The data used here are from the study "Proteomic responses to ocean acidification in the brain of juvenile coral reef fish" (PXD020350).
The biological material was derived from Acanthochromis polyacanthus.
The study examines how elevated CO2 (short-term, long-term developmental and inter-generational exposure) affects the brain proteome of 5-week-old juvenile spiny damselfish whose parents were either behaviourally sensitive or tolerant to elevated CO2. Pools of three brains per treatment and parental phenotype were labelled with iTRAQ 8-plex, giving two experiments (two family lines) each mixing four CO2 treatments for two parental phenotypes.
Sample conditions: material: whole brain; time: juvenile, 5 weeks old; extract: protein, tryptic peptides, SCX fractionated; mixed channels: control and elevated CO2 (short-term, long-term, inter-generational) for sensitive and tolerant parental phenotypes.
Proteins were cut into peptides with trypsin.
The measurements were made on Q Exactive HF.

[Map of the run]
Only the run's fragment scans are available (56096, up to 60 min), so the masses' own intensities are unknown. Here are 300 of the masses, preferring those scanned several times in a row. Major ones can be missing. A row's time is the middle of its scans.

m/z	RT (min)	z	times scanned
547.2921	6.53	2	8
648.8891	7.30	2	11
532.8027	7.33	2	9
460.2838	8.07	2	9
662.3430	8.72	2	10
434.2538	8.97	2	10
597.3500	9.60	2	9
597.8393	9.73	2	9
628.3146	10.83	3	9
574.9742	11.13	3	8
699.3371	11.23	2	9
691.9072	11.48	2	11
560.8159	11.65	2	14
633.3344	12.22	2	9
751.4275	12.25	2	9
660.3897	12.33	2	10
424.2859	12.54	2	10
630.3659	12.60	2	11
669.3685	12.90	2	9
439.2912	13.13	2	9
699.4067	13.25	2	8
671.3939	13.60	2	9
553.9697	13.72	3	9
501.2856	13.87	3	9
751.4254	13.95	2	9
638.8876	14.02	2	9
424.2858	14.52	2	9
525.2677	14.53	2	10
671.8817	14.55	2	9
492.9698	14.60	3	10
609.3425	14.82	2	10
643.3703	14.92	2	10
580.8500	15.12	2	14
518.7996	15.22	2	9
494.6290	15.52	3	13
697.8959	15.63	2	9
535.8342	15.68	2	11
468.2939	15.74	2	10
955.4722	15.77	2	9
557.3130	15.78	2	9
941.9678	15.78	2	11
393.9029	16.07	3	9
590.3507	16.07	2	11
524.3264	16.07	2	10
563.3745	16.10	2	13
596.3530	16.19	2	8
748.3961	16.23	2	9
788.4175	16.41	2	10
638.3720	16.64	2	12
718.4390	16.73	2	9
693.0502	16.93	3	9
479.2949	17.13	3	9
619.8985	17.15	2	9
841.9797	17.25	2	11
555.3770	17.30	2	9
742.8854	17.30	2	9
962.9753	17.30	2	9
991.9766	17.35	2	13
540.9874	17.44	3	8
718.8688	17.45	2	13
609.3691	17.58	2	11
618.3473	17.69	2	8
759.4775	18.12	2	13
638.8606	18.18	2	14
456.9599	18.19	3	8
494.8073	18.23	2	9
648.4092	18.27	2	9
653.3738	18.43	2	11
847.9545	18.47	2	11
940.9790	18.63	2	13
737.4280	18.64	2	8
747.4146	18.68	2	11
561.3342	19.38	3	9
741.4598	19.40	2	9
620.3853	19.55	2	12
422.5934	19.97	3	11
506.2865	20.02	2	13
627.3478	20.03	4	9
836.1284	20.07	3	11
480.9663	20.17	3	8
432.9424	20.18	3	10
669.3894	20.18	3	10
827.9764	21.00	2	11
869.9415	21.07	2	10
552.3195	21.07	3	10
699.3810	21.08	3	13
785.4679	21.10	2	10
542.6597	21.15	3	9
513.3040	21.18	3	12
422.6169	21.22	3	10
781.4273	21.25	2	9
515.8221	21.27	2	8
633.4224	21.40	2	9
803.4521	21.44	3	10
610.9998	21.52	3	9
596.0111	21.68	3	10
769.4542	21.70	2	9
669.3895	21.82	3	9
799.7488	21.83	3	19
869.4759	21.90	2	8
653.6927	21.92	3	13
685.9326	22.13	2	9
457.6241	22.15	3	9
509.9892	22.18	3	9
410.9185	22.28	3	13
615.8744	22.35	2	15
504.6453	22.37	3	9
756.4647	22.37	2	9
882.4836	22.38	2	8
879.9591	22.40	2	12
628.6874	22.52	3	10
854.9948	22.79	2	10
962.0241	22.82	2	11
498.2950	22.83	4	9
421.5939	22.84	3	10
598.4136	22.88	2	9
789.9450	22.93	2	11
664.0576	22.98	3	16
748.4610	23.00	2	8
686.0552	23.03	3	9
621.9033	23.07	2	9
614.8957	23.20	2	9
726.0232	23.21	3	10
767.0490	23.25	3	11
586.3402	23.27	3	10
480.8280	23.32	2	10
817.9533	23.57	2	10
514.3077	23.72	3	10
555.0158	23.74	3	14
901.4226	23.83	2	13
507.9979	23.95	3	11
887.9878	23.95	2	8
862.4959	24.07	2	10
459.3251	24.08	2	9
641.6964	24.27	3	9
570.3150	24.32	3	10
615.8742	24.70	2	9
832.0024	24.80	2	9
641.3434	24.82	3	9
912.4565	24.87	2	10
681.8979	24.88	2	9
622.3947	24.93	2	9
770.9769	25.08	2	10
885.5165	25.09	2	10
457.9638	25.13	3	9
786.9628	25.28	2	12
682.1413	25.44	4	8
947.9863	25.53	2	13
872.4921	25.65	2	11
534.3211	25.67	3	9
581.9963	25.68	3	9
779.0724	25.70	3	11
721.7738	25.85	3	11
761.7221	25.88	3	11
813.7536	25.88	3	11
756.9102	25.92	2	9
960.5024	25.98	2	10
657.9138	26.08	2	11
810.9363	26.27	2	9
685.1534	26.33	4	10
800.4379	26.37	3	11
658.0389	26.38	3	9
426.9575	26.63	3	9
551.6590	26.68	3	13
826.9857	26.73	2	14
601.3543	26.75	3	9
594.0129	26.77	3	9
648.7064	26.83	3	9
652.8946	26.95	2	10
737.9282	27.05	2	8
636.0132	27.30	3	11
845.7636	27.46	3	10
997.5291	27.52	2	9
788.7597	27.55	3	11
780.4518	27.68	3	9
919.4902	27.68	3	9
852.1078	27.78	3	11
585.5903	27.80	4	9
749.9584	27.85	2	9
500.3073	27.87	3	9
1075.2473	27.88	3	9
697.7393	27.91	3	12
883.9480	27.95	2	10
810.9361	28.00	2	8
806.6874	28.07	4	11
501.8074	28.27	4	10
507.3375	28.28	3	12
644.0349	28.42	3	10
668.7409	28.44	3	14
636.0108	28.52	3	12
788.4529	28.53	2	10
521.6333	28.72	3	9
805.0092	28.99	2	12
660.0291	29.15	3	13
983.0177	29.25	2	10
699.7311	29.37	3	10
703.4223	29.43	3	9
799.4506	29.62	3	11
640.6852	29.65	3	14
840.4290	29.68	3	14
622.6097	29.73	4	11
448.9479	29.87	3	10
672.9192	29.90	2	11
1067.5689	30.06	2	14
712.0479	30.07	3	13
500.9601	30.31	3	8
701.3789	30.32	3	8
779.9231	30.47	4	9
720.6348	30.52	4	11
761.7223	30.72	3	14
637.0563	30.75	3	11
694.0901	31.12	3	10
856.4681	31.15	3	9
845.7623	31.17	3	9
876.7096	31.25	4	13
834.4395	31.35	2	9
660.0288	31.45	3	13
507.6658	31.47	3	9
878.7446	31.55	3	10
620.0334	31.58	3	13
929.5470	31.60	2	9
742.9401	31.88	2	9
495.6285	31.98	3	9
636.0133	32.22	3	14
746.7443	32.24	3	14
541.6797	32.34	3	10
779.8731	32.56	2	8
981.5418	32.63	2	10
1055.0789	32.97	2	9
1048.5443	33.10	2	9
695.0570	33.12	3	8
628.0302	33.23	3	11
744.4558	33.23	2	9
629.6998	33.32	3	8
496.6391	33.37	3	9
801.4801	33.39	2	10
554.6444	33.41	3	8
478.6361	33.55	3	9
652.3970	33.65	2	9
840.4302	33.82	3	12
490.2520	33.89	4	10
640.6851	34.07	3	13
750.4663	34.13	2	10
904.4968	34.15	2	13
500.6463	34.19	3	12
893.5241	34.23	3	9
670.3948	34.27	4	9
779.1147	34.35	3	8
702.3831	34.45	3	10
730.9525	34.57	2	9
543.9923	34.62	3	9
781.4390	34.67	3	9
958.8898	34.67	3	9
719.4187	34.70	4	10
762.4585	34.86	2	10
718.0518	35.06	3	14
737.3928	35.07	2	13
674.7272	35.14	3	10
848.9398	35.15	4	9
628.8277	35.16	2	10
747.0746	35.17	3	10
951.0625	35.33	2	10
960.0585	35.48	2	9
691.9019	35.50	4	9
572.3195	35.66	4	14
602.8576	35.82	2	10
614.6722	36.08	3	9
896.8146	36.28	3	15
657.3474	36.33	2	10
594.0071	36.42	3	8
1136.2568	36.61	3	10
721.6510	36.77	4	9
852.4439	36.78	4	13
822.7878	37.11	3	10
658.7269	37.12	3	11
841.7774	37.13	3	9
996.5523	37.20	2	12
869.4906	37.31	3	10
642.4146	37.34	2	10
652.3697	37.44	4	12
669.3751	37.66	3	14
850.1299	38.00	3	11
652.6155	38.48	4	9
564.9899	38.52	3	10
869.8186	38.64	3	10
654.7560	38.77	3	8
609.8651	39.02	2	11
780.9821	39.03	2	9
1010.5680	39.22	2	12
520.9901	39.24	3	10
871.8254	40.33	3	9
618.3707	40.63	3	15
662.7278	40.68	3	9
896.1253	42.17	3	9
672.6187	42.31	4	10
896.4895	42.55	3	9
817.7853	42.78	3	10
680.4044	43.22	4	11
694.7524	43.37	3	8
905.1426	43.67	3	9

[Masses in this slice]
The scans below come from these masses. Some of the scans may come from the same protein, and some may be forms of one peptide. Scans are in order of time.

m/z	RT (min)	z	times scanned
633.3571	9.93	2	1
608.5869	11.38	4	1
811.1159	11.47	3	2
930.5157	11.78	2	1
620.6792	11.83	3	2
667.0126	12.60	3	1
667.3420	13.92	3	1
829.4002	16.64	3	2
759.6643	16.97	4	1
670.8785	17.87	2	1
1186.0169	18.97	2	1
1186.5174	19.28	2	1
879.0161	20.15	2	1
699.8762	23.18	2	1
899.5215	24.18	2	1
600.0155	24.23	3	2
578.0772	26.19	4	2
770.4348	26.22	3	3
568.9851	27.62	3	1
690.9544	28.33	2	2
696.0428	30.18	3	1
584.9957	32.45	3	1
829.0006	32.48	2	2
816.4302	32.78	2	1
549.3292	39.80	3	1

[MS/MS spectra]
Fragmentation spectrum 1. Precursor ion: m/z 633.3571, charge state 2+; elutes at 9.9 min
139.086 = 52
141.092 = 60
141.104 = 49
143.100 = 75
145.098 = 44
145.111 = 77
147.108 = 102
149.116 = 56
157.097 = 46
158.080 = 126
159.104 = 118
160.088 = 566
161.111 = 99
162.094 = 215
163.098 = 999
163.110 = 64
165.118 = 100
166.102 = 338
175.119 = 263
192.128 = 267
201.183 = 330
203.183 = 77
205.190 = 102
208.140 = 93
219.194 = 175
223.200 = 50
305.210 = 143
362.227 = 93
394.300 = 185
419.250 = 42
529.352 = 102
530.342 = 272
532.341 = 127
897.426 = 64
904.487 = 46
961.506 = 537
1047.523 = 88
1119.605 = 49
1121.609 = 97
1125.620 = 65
Proposed peptides:
1. [iTRAQ8plex]-GGSTAAGSVVR (90%)
Ions assigned: 175.119: y1, 305.210: whole tag, 362.227: b1, 419.250: b2, 904.487: y10

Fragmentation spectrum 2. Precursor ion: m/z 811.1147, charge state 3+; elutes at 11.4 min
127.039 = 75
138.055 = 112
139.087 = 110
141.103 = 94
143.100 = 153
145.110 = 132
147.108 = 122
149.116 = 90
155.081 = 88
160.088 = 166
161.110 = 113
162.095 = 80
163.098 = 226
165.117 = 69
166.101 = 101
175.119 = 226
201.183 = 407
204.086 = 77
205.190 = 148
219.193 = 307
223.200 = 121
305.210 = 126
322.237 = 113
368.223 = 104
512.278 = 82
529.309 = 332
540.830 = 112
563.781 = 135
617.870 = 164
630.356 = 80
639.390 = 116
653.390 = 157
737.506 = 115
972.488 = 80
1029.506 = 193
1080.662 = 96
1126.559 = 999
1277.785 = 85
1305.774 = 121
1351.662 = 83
Proposed peptides:
1. [iTRAQ8plex]-K[iTRAQ8plex]AGTGGPGAPGGGNNTPGTVR (90%)
Ions assigned: 155.081: internal GP, 175.119: y1, 305.210: whole tag, 512.278: y5-NH3, 529.309: y5, 540.830: b6^2, 563.781: y12^2, 617.870: b8^2, 630.356: y6, 653.390: b9^2, 737.506: b1, 972.488: y10, 1029.506: y11, 1080.662: b6, 1126.559: y12, 1277.785: a9, 1305.774: b9, 1351.662: y15

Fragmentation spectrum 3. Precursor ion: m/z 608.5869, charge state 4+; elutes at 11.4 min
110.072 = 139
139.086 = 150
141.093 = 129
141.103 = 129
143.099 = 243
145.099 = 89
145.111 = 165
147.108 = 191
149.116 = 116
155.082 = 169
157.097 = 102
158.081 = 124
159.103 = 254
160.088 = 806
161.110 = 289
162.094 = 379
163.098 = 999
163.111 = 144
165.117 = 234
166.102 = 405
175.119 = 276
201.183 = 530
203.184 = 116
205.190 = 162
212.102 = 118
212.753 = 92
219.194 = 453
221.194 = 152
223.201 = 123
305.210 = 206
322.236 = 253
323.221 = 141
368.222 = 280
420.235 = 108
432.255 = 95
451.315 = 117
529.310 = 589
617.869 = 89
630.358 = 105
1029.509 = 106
Same neutral mass as scan 2, in a different charge state and at about the same time. Shared peaks include scan 2's b8^2, y1, y5, y6 and y11.
Proposed peptides:
1. [iTRAQ8plex]-K[iTRAQ8plex]AGTGGPGAPGGGNNTPGTVR (90%)
Ions assigned: 175.119: y1, 305.210: whole tag, 432.255: y4, 529.310: y5, 617.869: b8^2, 630.358: y6, 1029.509: y11

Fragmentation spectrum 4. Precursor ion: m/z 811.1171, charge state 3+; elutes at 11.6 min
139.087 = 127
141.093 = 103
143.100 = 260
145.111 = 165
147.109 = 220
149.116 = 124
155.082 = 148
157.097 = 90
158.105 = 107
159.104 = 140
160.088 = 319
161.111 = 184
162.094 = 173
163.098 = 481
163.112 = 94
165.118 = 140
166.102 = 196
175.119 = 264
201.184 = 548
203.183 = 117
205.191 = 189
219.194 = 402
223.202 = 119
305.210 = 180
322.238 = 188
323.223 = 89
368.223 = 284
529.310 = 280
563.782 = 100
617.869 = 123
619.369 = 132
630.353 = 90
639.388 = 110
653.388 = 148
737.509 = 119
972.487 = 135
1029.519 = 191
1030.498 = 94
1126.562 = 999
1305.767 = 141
The same precursor as scan 2 and at about the same time. The peaks in common include scan 2's b9^2, y1, y5, y6, y10, y11, y12 and y12^2.
Proposed peptides:
1. [iTRAQ8plex]-K[iTRAQ8plex]AGTGGPGAPGGGNNTPGTVR (90%)
Ions assigned: 175.119: y1, 305.210: whole tag, 529.310: y5, 563.782: y12^2, 617.869: b8^2, 630.353: y6, 653.388: b9^2, 737.509: b1, 972.487: y10, 1029.519: y11, 1126.562: y12, 1305.767: b9

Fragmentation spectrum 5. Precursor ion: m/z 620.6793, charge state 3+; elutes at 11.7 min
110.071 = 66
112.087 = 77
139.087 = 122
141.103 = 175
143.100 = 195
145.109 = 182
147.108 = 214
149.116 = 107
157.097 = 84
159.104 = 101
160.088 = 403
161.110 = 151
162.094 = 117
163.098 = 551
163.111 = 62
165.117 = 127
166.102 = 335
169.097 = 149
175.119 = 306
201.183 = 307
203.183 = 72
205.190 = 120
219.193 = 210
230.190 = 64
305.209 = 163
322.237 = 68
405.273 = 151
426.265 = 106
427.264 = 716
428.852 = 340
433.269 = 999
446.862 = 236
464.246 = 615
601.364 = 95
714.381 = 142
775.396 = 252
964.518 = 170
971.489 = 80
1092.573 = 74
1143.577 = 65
Proposed peptides:
1. [iTRAQ8plex]-QPAVTAGRPVDTTSR (90%)
Ions assigned: 112.087: immonium R-NH3, 175.119: y1, 405.273: a1, 433.269: b1, 464.246: y4, 601.364: b3, 714.381: y14^2, 775.396: y7, 971.489: y9-NH3, 1143.577: y11-NH3

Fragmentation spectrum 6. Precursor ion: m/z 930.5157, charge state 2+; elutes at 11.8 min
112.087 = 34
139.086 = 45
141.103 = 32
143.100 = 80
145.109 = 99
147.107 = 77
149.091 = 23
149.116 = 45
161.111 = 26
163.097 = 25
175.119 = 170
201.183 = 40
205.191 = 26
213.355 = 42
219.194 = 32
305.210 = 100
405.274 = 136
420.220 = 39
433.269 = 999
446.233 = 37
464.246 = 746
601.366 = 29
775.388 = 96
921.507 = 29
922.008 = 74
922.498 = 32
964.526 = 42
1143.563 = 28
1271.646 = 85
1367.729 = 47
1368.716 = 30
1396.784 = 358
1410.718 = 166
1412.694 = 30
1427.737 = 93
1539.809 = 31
Same neutral mass as scan 5, in a different charge state and at about the same time. Shared peaks include that scan's b1, b3, y1, y4 and y7.
Proposed peptides:
1. [iTRAQ8plex]-QPAVTAGRPVDTTSR (90%)
Ions assigned: 112.087: immonium R-NH3, 175.119: y1, 305.210: whole tag, 405.274: a1, 433.269: b1, 446.233: y4-H2O, 464.246: y4, 601.366: b3, 775.388: y7, 921.507: parent-H2O^2, 922.008: parent-NH3^2, 1143.563: y11-NH3, 1396.784: b11, 1410.718: y14-NH3, 1427.737: y14

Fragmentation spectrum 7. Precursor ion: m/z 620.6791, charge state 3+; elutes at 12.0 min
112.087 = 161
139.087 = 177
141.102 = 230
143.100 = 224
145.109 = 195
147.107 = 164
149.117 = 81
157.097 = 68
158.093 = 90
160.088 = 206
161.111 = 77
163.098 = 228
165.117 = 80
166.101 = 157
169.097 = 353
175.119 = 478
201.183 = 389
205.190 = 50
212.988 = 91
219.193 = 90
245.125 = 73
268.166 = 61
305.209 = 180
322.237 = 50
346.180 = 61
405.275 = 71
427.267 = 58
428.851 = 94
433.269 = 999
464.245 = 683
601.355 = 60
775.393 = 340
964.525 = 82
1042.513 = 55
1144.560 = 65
Same precursor as scan 5 and at about the same time. The peaks in common include scan 5's b1, b3, y1, y4 and y7.
Proposed peptides:
1. [iTRAQ8plex]-QPAVTAGRPVDTTSR (90%)
Ions assigned: 112.087: immonium R-NH3, 141.102: internal PA-CO, 158.093: y1-NH3, 169.097: internal PA, 175.119: y1, 245.125: y2-NH3, 268.166: internal PAV, 305.209: whole tag, 405.275: a1, 433.269: b1, 464.245: y4, 601.355: b3, 775.393: y7, 1042.513: y10-NH3

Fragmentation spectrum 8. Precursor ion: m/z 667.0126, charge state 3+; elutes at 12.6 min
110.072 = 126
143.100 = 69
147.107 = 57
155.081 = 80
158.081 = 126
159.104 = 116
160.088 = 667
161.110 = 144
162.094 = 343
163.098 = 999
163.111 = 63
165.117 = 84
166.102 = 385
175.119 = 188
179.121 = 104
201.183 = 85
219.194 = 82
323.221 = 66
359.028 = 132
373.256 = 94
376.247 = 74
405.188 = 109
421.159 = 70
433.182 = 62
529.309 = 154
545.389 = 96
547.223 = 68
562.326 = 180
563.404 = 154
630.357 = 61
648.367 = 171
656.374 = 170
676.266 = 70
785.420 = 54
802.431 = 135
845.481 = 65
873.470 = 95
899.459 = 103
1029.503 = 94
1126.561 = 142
Against scan 3, this peptide measures about 432.30 Da lighter. Shared peaks include scan 3's y1, y5, y6 and y11.
Proposed peptides:
1. [iTRAQ8plex]-AGTGGPGAPGGGNNTPGTVR (90%)
Ions assigned: 175.119: y1, 376.247: b1, 529.309: y5, 630.357: y6, 648.367: b5, 802.431: b7, 845.481: a8, 873.470: b8, 1029.503: y11, 1126.561: y12

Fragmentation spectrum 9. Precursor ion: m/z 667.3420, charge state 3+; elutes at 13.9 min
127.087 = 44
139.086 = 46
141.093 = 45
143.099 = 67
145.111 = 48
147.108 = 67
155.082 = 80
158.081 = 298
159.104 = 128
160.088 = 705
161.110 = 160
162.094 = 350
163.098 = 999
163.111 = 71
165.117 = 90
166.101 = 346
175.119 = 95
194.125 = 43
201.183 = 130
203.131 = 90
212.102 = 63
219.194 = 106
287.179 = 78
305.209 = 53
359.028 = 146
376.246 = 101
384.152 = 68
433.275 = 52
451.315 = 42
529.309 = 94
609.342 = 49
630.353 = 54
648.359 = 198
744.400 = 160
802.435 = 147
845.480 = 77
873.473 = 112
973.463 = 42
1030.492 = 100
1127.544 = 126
Compared with scan 8, this peptide measures about 0.99 Da heavier. Shared peaks include that scan's b1, b5, b7, b8, y1, y5 and y6. Shifted by that mass: that scan's y11 to 1030.492, y12 to 1127.544.
Proposed peptides:
1. [iTRAQ8plex]-AGTGGPGAPGGGN[Deamidated]NTPGTVR (95%)
Ions assigned: 175.119: y1, 212.102: internal GGP, 376.246: b1, 384.152: internal PGGGN[Deamidated], 433.275: b2, 529.309: y5, 630.353: y6, 648.359: b5, 744.400: y7, 802.435: b7, 845.480: a8, 873.473: b8, 973.463: y10, 1030.492: y11, 1127.544: y12

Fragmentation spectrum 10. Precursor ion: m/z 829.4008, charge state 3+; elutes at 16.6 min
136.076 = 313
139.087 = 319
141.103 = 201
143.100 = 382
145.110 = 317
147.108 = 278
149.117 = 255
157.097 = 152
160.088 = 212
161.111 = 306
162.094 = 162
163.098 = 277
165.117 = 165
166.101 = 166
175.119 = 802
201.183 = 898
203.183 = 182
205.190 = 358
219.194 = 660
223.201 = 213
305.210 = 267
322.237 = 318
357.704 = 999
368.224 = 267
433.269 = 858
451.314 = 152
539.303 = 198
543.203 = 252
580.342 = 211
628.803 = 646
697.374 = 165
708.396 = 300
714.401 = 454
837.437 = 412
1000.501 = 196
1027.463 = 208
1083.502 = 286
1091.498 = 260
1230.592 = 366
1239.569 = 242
Proposed peptides:
1. [iTRAQ8plex]-QFQEYTEPGSGEDGTPQRR (90%)
Ions assigned: 136.076: immonium Y, 175.119: y1, 305.210: whole tag, 357.704: y6^2, 433.269: b1, 539.303: y4-NH3, 543.203: internal PGSGED, 580.342: b2, 628.803: y12^2, 697.374: y6-NH3, 708.396: b3, 714.401: y6, 837.437: b4, 1000.501: b5, 1027.463: y18^2, 1230.592: b7, 1239.569: y12-NH3

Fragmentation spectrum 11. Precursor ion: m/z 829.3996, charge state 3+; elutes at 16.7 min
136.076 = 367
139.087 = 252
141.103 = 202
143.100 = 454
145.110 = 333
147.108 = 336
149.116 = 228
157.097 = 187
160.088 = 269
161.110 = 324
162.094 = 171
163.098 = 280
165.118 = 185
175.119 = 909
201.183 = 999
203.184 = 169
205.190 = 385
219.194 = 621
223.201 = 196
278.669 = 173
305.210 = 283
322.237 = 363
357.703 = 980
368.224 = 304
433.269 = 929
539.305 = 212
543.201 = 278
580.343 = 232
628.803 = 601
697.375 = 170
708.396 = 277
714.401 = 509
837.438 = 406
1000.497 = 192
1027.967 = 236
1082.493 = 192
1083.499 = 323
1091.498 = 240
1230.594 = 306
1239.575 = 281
The same precursor as scan 10 and at about the same time. Shared peaks include that scan's b3, b4, b5, b7, y1, y6, y6^2 and y12^2.
Proposed peptides:
1. [iTRAQ8plex]-QFQEYTEPGSGEDGTPQRR (99%)
Ions assigned: 136.076: immonium Y, 175.119: y1, 278.669: y4^2, 305.210: whole tag, 357.703: y6^2, 433.269: b1, 539.305: y4-NH3, 543.201: internal PGSGED, 580.343: b2, 628.803: y12^2, 697.375: y6-NH3, 708.396: b3, 714.401: y6, 837.438: b4, 1000.497: b5, 1230.594: b7, 1239.575: y12-NH3

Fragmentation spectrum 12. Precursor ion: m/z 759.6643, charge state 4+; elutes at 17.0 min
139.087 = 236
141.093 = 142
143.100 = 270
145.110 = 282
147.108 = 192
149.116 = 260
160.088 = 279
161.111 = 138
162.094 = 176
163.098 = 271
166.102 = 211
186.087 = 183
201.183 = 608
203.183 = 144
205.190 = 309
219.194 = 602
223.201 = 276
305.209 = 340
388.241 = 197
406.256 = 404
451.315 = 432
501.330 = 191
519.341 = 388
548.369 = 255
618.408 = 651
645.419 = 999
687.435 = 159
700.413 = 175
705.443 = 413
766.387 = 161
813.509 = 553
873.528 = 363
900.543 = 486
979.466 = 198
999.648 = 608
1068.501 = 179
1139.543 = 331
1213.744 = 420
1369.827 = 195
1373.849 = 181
Proposed peptides:
1. [iTRAQ8plex]-SGTSESGSAAVNAGGVGAGSQPVVRPK[iTRAQ8plex] (90%)
Ions assigned: 305.209: whole tag, 451.315: y1, 548.369: y2, 687.435: y3-NH3, 700.413: y11^2, 766.387: b5, 979.466: b8-H2O, 999.648: y6, 1068.501: b9, 1139.543: b10
Another precursor seems to contribute: [iTRAQ8plex]-TIVSPAPPK[iTRAQ8plex] [z=2] - 519.341: b2, 618.408: b3, 645.419: y3, 705.443: b4, 813.509: y5, 873.528: b6, 900.543: y6

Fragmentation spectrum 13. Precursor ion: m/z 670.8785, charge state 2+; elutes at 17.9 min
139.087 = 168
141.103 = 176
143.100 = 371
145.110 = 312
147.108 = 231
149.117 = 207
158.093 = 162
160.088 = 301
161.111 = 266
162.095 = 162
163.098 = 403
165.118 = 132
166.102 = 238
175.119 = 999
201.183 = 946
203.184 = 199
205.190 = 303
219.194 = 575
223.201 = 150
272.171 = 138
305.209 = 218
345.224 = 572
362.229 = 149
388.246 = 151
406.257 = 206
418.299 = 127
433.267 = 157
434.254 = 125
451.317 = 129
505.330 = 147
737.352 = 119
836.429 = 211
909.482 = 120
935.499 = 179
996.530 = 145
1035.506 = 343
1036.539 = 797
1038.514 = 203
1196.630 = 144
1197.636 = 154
Proposed peptides:
1. [iTRAQ8plex]-TVVNYDVAR (99%)
Ions assigned: 158.093: y1-NH3, 175.119: y1, 345.224: y3, 406.257: b1, 505.330: b2, 737.352: y6, 836.429: y7, 935.499: y8, 996.530: b6

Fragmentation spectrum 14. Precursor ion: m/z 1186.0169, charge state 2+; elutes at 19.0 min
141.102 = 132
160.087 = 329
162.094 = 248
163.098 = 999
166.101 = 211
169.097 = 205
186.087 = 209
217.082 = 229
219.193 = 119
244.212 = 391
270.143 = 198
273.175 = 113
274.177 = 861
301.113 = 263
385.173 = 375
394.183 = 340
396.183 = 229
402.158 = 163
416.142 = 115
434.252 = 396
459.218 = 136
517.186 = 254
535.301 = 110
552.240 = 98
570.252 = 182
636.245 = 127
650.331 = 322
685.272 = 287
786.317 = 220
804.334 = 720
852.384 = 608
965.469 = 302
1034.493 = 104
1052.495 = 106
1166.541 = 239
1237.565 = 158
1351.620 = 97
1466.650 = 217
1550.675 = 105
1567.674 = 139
Proposed peptides:
1. [iTRAQ8plex]-ETDSDLSNANDTPATDGQDT (99%)
Ions assigned: 141.102: internal PA-CO, 169.097: internal PA, 186.087: internal NA, 217.082: y2-H2O, 270.143: internal TPA, 301.113: internal AND, 402.158: y4-H2O, 416.142: internal DGQD, 434.252: b1, 517.186: y5-H2O, 535.301: b2, 570.252: internal PATDGQ, 636.245: y6, 650.331: b3, 786.317: y8-H2O, 804.334: y8, 852.384: b5, 965.469: b6, 1034.493: b7-H2O, 1052.495: b7, 1166.541: b8, 1237.565: b9, 1351.620: b10, 1466.650: b11, 1550.675: b12-NH3

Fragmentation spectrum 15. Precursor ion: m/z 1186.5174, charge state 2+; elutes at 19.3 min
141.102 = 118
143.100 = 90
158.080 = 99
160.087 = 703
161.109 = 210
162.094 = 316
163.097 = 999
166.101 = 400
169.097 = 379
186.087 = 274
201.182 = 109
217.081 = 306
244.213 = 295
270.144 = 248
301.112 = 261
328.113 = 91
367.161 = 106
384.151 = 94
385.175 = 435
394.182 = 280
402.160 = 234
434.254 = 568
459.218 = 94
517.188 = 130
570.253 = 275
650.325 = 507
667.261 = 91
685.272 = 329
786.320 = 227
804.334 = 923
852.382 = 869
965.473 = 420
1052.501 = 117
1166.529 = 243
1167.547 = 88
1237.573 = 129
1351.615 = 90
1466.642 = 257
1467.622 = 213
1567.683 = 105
Proposed peptides:
1. [iTRAQ8plex]-ETDSDLSNANDTPATDGQDT selected as M+1 (99%)
Ions assigned: 141.102: internal PA-CO, 169.097: internal PA, 186.087: internal NA, 217.081: y2-H2O, 270.144: internal TPA, 301.112: internal AND, 402.160: y4-H2O, 434.254: b1, 517.188: y5-H2O, 650.325: b3, 786.320: y8-H2O, 804.334: y8, 852.382: b5, 965.473: b6, 1052.501: b7, 1166.529: b8, 1237.573: b9, 1351.615: b10, 1466.642: b11, 1567.683: b12

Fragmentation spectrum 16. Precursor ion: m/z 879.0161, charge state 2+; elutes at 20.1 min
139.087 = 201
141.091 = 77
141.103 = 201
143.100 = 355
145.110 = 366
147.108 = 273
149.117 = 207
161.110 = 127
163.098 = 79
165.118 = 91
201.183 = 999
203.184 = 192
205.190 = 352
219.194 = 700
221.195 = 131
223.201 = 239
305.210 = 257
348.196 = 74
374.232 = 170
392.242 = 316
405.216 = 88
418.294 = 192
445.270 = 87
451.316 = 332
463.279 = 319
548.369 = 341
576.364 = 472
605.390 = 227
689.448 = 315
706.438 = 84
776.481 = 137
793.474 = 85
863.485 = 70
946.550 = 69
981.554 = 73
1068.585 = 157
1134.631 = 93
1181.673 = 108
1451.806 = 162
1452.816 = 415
Proposed peptides:
1. [iTRAQ8plex]-SALLSSTSTGPK[iTRAQ8plex] (99%)
Ions assigned: 305.210: whole tag, 392.242: b1, 445.270: b2-H2O, 451.316: y1, 463.279: b2, 548.369: y2, 576.364: b3, 605.390: y3, 689.448: b4, 706.438: y4, 776.481: b5, 793.474: y5, 946.550: b7-H2O, 981.554: y7, 1068.585: y8, 1134.631: b9-H2O, 1181.673: y9

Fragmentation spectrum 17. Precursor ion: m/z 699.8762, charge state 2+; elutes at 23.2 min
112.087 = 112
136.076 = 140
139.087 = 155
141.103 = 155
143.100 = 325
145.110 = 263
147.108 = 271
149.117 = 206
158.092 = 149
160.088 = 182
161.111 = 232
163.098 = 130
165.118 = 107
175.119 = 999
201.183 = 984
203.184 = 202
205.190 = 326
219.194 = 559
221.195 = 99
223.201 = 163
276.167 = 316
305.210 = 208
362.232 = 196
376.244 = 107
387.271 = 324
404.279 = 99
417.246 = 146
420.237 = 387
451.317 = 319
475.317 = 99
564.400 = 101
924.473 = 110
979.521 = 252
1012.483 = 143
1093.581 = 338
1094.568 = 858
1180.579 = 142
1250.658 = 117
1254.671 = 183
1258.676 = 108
Proposed peptides:
1. [iTRAQ8plex]-DTTFAGDLVR (90%)
Ions assigned: 112.087: immonium R-NH3, 158.092: y1-NH3, 175.119: y1, 305.210: whole tag, 387.271: y3, 420.237: b1, 979.521: y9, 1012.483: b7

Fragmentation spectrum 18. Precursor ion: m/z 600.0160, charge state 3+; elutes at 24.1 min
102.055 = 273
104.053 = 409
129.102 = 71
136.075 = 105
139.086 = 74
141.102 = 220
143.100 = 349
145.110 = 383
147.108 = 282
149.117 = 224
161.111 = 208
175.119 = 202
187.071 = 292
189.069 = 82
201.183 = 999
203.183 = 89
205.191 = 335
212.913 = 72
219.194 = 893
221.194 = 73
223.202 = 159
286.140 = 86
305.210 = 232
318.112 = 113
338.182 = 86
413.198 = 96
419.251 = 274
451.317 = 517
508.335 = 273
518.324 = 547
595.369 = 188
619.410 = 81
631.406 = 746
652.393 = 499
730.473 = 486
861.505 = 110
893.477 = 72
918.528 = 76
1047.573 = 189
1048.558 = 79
Proposed peptides:
1. [iTRAQ8plex]-NVLVMGEVGSGK[iTRAQ8plex] (99%)
Ions assigned: 102.055: immonium E, 104.053: immonium M, 187.071: internal GE, 189.069: internal MG, 286.140: internal GEV, 305.210: whole tag, 318.112: internal MGE, 419.251: b1, 451.317: y1, 508.335: y2, 518.324: b2, 595.369: y3, 631.406: b3, 652.393: y4, 730.473: b4, 861.505: b5, 918.528: b6, 1047.573: b7

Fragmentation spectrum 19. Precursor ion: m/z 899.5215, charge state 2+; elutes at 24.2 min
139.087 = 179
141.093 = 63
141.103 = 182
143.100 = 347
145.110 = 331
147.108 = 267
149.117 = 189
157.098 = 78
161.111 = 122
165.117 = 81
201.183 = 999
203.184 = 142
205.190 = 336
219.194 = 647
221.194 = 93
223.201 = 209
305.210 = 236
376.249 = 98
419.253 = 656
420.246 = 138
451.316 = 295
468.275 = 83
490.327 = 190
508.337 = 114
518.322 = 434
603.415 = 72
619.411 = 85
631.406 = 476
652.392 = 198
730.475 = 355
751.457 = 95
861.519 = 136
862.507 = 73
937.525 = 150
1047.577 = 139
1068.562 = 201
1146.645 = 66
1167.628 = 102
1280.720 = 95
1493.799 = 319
Same neutral mass as scan 18, at another charge and at about the same time. Shared peaks include scan 18's b2, b3, b4, b5, b7, y1, y2 and y4.
Proposed peptides:
1. [iTRAQ8plex]-NVLVMGEVGSGK[iTRAQ8plex] (99%)
Ions assigned: 157.098: internal VG, 305.210: whole tag, 419.253: b1, 451.316: y1, 490.327: a2, 508.337: y2, 518.322: b2, 603.415: a3, 631.406: b3, 652.392: y4, 730.475: b4, 751.457: y5, 861.519: b5, 937.525: y7, 1047.577: b7, 1068.562: y8, 1146.645: b8, 1167.628: y9, 1280.720: y10

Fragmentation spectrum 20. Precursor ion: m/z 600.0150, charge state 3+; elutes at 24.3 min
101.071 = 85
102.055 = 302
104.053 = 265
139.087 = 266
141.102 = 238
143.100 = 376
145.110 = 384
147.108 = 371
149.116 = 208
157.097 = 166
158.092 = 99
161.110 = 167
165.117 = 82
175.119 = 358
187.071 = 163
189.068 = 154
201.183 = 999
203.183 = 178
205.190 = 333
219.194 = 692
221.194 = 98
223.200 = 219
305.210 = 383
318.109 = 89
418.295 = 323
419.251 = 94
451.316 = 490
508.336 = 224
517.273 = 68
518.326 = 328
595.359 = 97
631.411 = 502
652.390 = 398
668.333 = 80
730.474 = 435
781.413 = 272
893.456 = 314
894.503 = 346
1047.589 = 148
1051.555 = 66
The same precursor as scan 18 and at about the same time. Recurring here: that scan's b1, b2, b3, b4, b7, y1, y2 and y4.
Proposed peptides:
1. [iTRAQ8plex]-NVLVMGEVGSGK[iTRAQ8plex] (99%)
Ions assigned: 102.055: immonium E, 104.053: immonium M, 305.210: whole tag, 318.109: internal MGE, 419.251: b1, 451.316: y1, 508.336: y2, 518.326: b2, 631.411: b3, 652.390: y4, 730.474: b4, 1047.589: b7, 1051.555: y8-NH3

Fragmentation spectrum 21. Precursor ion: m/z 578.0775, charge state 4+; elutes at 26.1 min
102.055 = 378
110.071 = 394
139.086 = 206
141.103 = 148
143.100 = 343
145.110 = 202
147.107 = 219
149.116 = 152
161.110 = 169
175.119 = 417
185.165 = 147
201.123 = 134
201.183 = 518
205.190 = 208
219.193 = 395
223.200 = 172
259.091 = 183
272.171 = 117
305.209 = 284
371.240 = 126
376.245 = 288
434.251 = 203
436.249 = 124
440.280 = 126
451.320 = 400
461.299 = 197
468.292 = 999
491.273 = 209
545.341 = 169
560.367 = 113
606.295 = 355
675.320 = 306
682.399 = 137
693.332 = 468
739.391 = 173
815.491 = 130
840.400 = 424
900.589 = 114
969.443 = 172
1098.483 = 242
Proposed peptides:
1. [iTRAQ8plex]-ADDSFEEVIVK[iTRAQ8plex]PPVR (99%)
Ions assigned: 102.055: immonium E, 175.119: y1, 259.091: internal EE, 305.209: whole tag, 371.240: y3, 376.245: b1, 468.292: y4, 491.273: b2, 606.295: b3, 675.320: b4-H2O, 693.332: b4, 840.400: b5, 900.589: y5, 969.443: b6, 1098.483: b7

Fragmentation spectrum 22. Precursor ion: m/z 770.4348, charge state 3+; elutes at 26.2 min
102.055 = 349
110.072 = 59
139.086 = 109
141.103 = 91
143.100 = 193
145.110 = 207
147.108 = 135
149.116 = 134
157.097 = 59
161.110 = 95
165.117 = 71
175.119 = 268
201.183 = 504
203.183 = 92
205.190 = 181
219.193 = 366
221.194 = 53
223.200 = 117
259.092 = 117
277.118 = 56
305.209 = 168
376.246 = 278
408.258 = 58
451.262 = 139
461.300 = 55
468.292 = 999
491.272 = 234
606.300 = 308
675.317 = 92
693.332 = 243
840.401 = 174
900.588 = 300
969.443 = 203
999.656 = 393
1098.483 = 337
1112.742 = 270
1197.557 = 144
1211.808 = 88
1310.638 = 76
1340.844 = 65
The same neutral mass as scan 21, in a different charge state and at about the same time. Recurring here: scan 21's b3, b4, b5, b6, b7, y1, y4 and y5.
Proposed peptides:
1. [iTRAQ8plex]-ADDSFEEVIVK[iTRAQ8plex]PPVR (99%)
Ions assigned: 102.055: immonium E, 175.119: y1, 259.092: internal EE, 277.118: internal FE, 305.209: whole tag, 376.246: b1, 451.262: y4-NH3, 468.292: y4, 491.272: b2, 606.300: b3, 675.317: b4-H2O, 693.332: b4, 840.401: b5, 900.588: y5, 969.443: b6, 999.656: y6, 1098.483: b7, 1112.742: y7, 1197.557: b8, 1211.808: y8, 1310.638: b9, 1340.844: y9

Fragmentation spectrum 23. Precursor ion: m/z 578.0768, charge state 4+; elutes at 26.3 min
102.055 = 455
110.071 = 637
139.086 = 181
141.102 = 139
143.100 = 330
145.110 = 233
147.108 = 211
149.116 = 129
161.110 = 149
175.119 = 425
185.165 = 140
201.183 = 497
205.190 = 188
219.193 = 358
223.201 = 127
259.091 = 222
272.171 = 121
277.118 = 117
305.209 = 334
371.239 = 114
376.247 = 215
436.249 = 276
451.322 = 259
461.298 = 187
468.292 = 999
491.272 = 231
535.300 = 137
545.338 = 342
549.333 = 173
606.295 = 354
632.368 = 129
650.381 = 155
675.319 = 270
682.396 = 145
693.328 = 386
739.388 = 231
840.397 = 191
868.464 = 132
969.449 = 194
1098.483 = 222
The same precursor as scan 21 and at about the same time. Recurring here: scan 21's b3, b4, b5, b6, b7, y1, y3 and y4.
Proposed peptides:
1. [iTRAQ8plex]-ADDSFEEVIVK[iTRAQ8plex]PPVR (99%)
Ions assigned: 102.055: immonium E, 175.119: y1, 305.209: whole tag, 371.239: y3, 376.247: b1, 468.292: y4, 491.272: b2, 606.295: b3, 675.319: b4-H2O, 693.328: b4, 840.397: b5, 969.449: b6, 1098.483: b7

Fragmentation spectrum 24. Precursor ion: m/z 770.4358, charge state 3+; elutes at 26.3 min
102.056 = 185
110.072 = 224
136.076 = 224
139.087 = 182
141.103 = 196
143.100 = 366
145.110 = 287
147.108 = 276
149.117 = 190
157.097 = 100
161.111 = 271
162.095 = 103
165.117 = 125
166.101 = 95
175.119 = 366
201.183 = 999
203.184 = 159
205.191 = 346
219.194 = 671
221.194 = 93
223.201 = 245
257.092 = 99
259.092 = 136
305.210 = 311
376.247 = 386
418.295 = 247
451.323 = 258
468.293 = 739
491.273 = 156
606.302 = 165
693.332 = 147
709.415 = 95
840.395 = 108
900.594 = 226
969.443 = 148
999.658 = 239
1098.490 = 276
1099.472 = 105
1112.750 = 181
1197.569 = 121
Same precursor as scan 22 and at about the same time. The peaks in common include scan 22's b6, b7, b8, y1, y4, y5, y6 and y7.
Proposed peptides:
1. [iTRAQ8plex]-ADDSFEEVIVK[iTRAQ8plex]PPVR (99%)
Ions assigned: 102.056: immonium E, 175.119: y1, 305.210: whole tag, 376.247: b1, 468.293: y4, 491.273: b2, 606.302: b3, 693.332: b4, 840.395: b5, 900.594: y5, 969.443: b6, 999.658: y6, 1098.490: b7, 1112.750: y7, 1197.569: b8

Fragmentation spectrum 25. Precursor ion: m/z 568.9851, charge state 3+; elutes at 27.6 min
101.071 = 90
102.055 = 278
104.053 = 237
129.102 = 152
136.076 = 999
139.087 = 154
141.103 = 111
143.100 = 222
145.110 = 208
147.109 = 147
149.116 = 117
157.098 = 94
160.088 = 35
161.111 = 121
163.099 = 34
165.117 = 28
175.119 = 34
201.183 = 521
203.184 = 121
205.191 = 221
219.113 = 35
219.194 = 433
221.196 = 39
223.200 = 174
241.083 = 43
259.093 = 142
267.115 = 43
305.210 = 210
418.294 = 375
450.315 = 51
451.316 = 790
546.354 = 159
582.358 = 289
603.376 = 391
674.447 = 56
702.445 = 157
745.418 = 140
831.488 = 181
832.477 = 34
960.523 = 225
Proposed peptides:
1. [iTRAQ8plex]-LQGVEEYMK[iTRAQ8plex] (99%)
Ions assigned: 101.071: immonium Q, 102.055: immonium E, 104.053: immonium M, 129.102: internal GV-CO, 136.076: immonium Y, 157.098: internal GV, 241.083: internal EE-H2O, 259.093: internal EE, 305.210: whole tag, 418.294: b1, 451.316: y1, 546.354: b2, 582.358: y2, 603.376: b3, 674.447: a4, 702.445: b4, 745.418: y3, 831.488: b5, 960.523: b6

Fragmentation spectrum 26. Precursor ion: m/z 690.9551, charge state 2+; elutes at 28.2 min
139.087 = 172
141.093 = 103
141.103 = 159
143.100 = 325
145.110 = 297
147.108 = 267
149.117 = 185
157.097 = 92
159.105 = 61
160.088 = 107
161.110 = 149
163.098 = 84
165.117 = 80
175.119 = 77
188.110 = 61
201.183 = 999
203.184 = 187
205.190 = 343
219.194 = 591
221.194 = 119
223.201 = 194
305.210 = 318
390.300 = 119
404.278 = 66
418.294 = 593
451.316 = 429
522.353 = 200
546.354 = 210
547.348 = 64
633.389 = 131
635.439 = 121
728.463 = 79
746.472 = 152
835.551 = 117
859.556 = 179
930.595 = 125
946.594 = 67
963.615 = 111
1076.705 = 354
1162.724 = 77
Proposed peptides:
1. [iTRAQ8plex]-LQSLLAK[iTRAQ8plex] (99%)
Ions assigned: 305.210: whole tag, 390.300: a1, 418.294: b1, 451.316: y1, 522.353: y2, 546.354: b2, 633.389: b3, 635.439: y3, 728.463: b4-H2O, 746.472: b4, 835.551: y5, 859.556: b5, 930.595: b6, 946.594: y6-NH3, 963.615: y6

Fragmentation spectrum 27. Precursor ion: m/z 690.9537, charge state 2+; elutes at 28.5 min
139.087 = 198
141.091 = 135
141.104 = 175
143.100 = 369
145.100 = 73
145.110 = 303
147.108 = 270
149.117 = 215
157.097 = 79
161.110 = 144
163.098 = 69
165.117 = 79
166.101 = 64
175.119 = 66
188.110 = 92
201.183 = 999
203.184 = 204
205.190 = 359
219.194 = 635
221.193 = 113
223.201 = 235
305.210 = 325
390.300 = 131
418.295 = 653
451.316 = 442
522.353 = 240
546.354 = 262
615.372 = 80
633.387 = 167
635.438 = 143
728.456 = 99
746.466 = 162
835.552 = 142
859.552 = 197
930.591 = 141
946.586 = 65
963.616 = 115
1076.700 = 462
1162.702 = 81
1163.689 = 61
The same precursor as scan 26 and at about the same time. Recurring here: scan 26's b4, b5, b6, y1, y2, y3, y5 and y6.
Proposed peptides:
1. [iTRAQ8plex]-LQSLLAK[iTRAQ8plex] (99%)
Ions assigned: 305.210: whole tag, 390.300: a1, 418.295: b1, 451.316: y1, 522.353: y2, 546.354: b2, 615.372: b3-H2O, 633.387: b3, 635.438: y3, 728.456: b4-H2O, 746.466: b4, 835.552: y5, 859.552: b5, 930.591: b6, 946.586: y6-NH3, 963.616: y6

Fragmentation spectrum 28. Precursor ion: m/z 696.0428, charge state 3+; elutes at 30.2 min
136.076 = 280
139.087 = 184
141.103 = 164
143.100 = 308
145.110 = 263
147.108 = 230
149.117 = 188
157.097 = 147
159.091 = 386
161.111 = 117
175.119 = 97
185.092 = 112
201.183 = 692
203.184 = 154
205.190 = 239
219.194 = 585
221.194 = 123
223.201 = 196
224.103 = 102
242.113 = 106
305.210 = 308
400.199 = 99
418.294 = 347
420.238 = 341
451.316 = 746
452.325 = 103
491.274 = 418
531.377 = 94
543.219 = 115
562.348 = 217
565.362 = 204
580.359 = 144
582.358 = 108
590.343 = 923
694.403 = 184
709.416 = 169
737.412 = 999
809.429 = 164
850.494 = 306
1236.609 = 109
Proposed peptides:
1. [iTRAQ8plex]-DAVFIPSGWDNEK[iTRAQ8plex] (99%)
Ions assigned: 157.097: internal PS-CO, 159.091: immonium W, 185.092: internal PS, 224.103: internal PSG-H2O, 242.113: internal PSG, 305.210: whole tag, 420.238: b1, 451.316: y1, 491.274: b2, 543.219: internal PSGWD, 562.348: a3, 580.359: y2, 590.343: b3, 694.403: y3, 709.416: a4, 737.412: b4, 809.429: y4, 850.494: b5, 1236.609: y8

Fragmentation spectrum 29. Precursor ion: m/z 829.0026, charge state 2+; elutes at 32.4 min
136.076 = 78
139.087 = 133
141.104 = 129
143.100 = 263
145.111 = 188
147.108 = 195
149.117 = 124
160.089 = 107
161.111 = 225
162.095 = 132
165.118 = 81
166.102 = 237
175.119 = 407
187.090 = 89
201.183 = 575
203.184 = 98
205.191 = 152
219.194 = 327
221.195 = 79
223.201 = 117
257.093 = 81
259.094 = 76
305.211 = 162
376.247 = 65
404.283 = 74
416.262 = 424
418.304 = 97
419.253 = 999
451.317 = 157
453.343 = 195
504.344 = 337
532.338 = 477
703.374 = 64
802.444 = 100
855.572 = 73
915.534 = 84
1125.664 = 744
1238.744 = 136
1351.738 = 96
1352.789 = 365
Proposed peptides:
1. [iTRAQ8plex]-NLPILVATDVAAR (99%)
Ions assigned: 175.119: y1, 305.211: whole tag, 416.262: y4, 419.253: b1, 504.344: a2, 532.338: b2, 703.374: y7, 802.444: y8, 855.572: b5, 915.534: y9, 1125.664: y11, 1238.744: y12

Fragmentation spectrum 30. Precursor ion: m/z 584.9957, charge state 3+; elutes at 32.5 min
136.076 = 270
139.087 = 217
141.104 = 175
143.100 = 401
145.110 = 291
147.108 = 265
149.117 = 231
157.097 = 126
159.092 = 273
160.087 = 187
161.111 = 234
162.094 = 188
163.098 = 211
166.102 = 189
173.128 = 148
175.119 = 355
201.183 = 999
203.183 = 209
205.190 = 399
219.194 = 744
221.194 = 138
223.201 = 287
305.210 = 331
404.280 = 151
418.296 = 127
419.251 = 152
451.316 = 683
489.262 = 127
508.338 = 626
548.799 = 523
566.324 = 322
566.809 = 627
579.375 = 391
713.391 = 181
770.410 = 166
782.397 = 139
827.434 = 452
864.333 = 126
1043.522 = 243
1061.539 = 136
Proposed peptides:
1. [iTRAQ8plex]-GFGFGGFSLAGK[iTRAQ8plex] (90%)
Ions assigned: 305.210: whole tag, 451.316: y1, 508.338: y2, 566.324: b3, 579.375: y3, 713.391: b4, 770.410: b5, 827.434: b6, 1043.522: b8-H2O, 1061.539: b8

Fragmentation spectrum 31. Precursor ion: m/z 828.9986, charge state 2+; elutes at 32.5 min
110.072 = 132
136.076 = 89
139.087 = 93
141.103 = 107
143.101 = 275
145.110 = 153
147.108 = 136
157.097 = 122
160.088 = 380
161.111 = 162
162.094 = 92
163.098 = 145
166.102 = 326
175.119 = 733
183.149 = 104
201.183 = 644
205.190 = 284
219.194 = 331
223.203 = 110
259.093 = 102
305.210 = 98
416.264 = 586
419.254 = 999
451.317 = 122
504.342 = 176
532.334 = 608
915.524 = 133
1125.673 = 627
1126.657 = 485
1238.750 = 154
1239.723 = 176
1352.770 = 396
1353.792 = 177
The same precursor as scan 29 and at about the same time. Shared peaks include that scan's b1, b2, y1, y4, y9, y11 and y12.
Proposed peptides:
1. [iTRAQ8plex]-NLPILVATDVAAR (90%)
Ions assigned: 175.119: y1, 305.210: whole tag, 416.264: y4, 419.254: b1, 504.342: a2, 532.334: b2, 915.524: y9, 1125.673: y11, 1238.750: y12

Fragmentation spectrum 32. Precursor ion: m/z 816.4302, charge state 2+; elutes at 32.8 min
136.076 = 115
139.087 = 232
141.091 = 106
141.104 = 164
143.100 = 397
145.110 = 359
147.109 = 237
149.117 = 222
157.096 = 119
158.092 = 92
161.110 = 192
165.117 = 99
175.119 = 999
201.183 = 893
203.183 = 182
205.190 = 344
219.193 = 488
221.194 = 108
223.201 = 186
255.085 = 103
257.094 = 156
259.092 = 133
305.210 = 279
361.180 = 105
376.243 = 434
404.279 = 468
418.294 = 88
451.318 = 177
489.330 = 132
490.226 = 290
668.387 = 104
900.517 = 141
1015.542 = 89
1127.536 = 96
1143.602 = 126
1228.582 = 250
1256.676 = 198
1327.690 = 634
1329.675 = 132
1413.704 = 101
Proposed peptides:
1. [iTRAQ8plex]-VTYLVFDEADR (99%)
Ions assigned: 136.076: immonium Y, 158.092: y1-NH3, 175.119: y1, 305.210: whole tag, 361.180: y3, 404.279: b1, 490.226: y4, 668.387: b3, 1127.536: y9, 1228.582: y10
Another precursor seems to contribute: [iTRAQ8plex]-ALQDELLQLER [z=2] - 489.330: b2, 900.517: y7, 1015.542: y8, 1143.602: y9, 1256.676: y10

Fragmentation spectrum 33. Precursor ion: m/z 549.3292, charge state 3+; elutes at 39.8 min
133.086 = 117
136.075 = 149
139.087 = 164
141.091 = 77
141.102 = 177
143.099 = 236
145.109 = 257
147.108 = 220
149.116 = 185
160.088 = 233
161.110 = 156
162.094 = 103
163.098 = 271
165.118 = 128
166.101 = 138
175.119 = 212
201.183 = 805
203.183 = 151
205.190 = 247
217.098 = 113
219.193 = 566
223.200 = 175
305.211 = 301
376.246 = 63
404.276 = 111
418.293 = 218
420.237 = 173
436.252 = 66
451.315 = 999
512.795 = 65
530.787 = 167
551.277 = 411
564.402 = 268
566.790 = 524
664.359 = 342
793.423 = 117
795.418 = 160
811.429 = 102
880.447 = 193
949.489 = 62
Proposed peptides:
1. [iTRAQ8plex]-MDLFSALIK[iTRAQ8plex] (99%)
Ions assigned: 305.211: whole tag, 436.252: b1, 451.315: y1, 551.277: b2, 564.402: y2, 664.359: b3, 793.423: b4-H2O, 811.429: b4, 880.447: b5-H2O

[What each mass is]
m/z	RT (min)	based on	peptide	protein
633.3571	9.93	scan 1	[iTRAQ8plex]-GGSTAAGSVVR	(E3-independent) E2 ubiquitin-conjugating enzyme (A0A3Q1GCR1)
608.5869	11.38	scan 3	[iTRAQ8plex]-K[iTRAQ8plex]AGTGGPGAPGGGNNTPGTVR	Dynein light intermediate chain (A0A3Q1H4S3)
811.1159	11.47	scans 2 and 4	[iTRAQ8plex]-K[iTRAQ8plex]AGTGGPGAPGGGNNTPGTVR	Dynein light intermediate chain (A0A3Q1H4S3)
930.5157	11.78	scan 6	[iTRAQ8plex]-QPAVTAGRPVDTTSR	Dynein light intermediate chain (A0A3Q1H4S3)
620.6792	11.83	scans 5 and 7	[iTRAQ8plex]-QPAVTAGRPVDTTSR	Dynein light intermediate chain (A0A3Q1H4S3)
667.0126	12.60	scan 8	[iTRAQ8plex]-AGTGGPGAPGGGNNTPGTVR	Dynein light intermediate chain (A0A3Q1H4S3)
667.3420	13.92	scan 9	[iTRAQ8plex]-AGTGGPGAPGGGN[Deamidated]NTPGTVR	Dynein light intermediate chain (A0A3Q1H4S3)
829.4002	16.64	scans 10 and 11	[iTRAQ8plex]-QFQEYTEPGSGEDGTPQRR	Dynein light intermediate chain (A0A3Q1H4S3)
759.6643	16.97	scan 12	[iTRAQ8plex]-SGTSESGSAAVNAGGVGAGSQPVVRPK[iTRAQ8plex]	(E3-independent) E2 ubiquitin-conjugating enzyme (A0A3Q1GCR1)
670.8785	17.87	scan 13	[iTRAQ8plex]-TVVNYDVAR	ATP-dependent RNA helicase DDX42 (A0A3Q1HSF7)
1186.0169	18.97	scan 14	[iTRAQ8plex]-ETDSDLSNANDTPATDGQDT	Dynein light intermediate chain (A0A3Q1H4S3)
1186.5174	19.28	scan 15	[iTRAQ8plex]-ETDSDLSNANDTPATDGQDT selected as M+1	Dynein light intermediate chain (A0A3Q1H4S3)
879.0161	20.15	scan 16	[iTRAQ8plex]-SALLSSTSTGPK[iTRAQ8plex]	Dynein light intermediate chain (A0A3Q1H4S3)
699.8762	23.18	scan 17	[iTRAQ8plex]-DTTFAGDLVR	ATP-dependent RNA helicase DDX42 (A0A3Q1HSF7)
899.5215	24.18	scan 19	[iTRAQ8plex]-NVLVMGEVGSGK[iTRAQ8plex]	Dynein light intermediate chain (A0A3Q1H4S3)
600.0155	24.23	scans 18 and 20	[iTRAQ8plex]-NVLVMGEVGSGK[iTRAQ8plex]	Dynein light intermediate chain (A0A3Q1H4S3)
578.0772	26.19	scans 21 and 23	[iTRAQ8plex]-ADDSFEEVIVK[iTRAQ8plex]PPVR	Dynein light intermediate chain (A0A3Q1H4S3)
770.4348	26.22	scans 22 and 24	[iTRAQ8plex]-ADDSFEEVIVK[iTRAQ8plex]PPVR	Dynein light intermediate chain (A0A3Q1H4S3)
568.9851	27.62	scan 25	[iTRAQ8plex]-LQGVEEYMK[iTRAQ8plex]	Dynein light intermediate chain (A0A3Q1H4S3)
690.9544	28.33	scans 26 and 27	[iTRAQ8plex]-LQSLLAK[iTRAQ8plex]	Dynein light intermediate chain (A0A3Q1H4S3)
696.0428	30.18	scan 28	[iTRAQ8plex]-DAVFIPSGWDNEK[iTRAQ8plex]	Dynein light intermediate chain (A0A3Q1H4S3)
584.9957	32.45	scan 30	[iTRAQ8plex]-GFGFGGFSLAGK[iTRAQ8plex]	ATP-dependent RNA helicase DDX42 (A0A3Q1HSF7)
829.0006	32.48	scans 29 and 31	[iTRAQ8plex]-NLPILVATDVAAR	ATP-dependent RNA helicase DDX42 (A0A3Q1HSF7)
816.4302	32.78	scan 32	[iTRAQ8plex]-VTYLVFDEADR	ATP-dependent RNA helicase DDX42 (A0A3Q1HSF7)
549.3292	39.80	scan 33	[iTRAQ8plex]-MDLFSALIK[iTRAQ8plex]	(E3-independent) E2 ubiquitin-conjugating enzyme (A0A3Q1GCR1)

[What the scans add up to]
- Scans 1, 12 and 33: 3 peptides of (E3-independent) E2 ubiquitin-conjugating enzyme (A0A3Q1GCR1). These scans cover residues 811-819 and 1079-1116 of its 1181 residues.
- Scans 2, 3, 4, 5, 6, 7, 8, 9, 10, 11, 14, 15, 16, 18, 19, 20, 21, 22, 23, 24, 25, 26, 27 and 28: 11 peptides of Dynein light intermediate chain (A0A3Q1H4S3). These scans cover residues 7-18, 55-66, 73-81, 179-197, 300-312, 326-340, 360-381, 424-444 and 466-485 of its 485 residues.
- Scans 13, 17, 29, 30, 31 and 32: 5 peptides of ATP-dependent RNA helicase DDX42 (A0A3Q1HSF7). These scans cover residues 13-24, 393-403, 540-552, 561-569 and 598-607 of its 894 residues.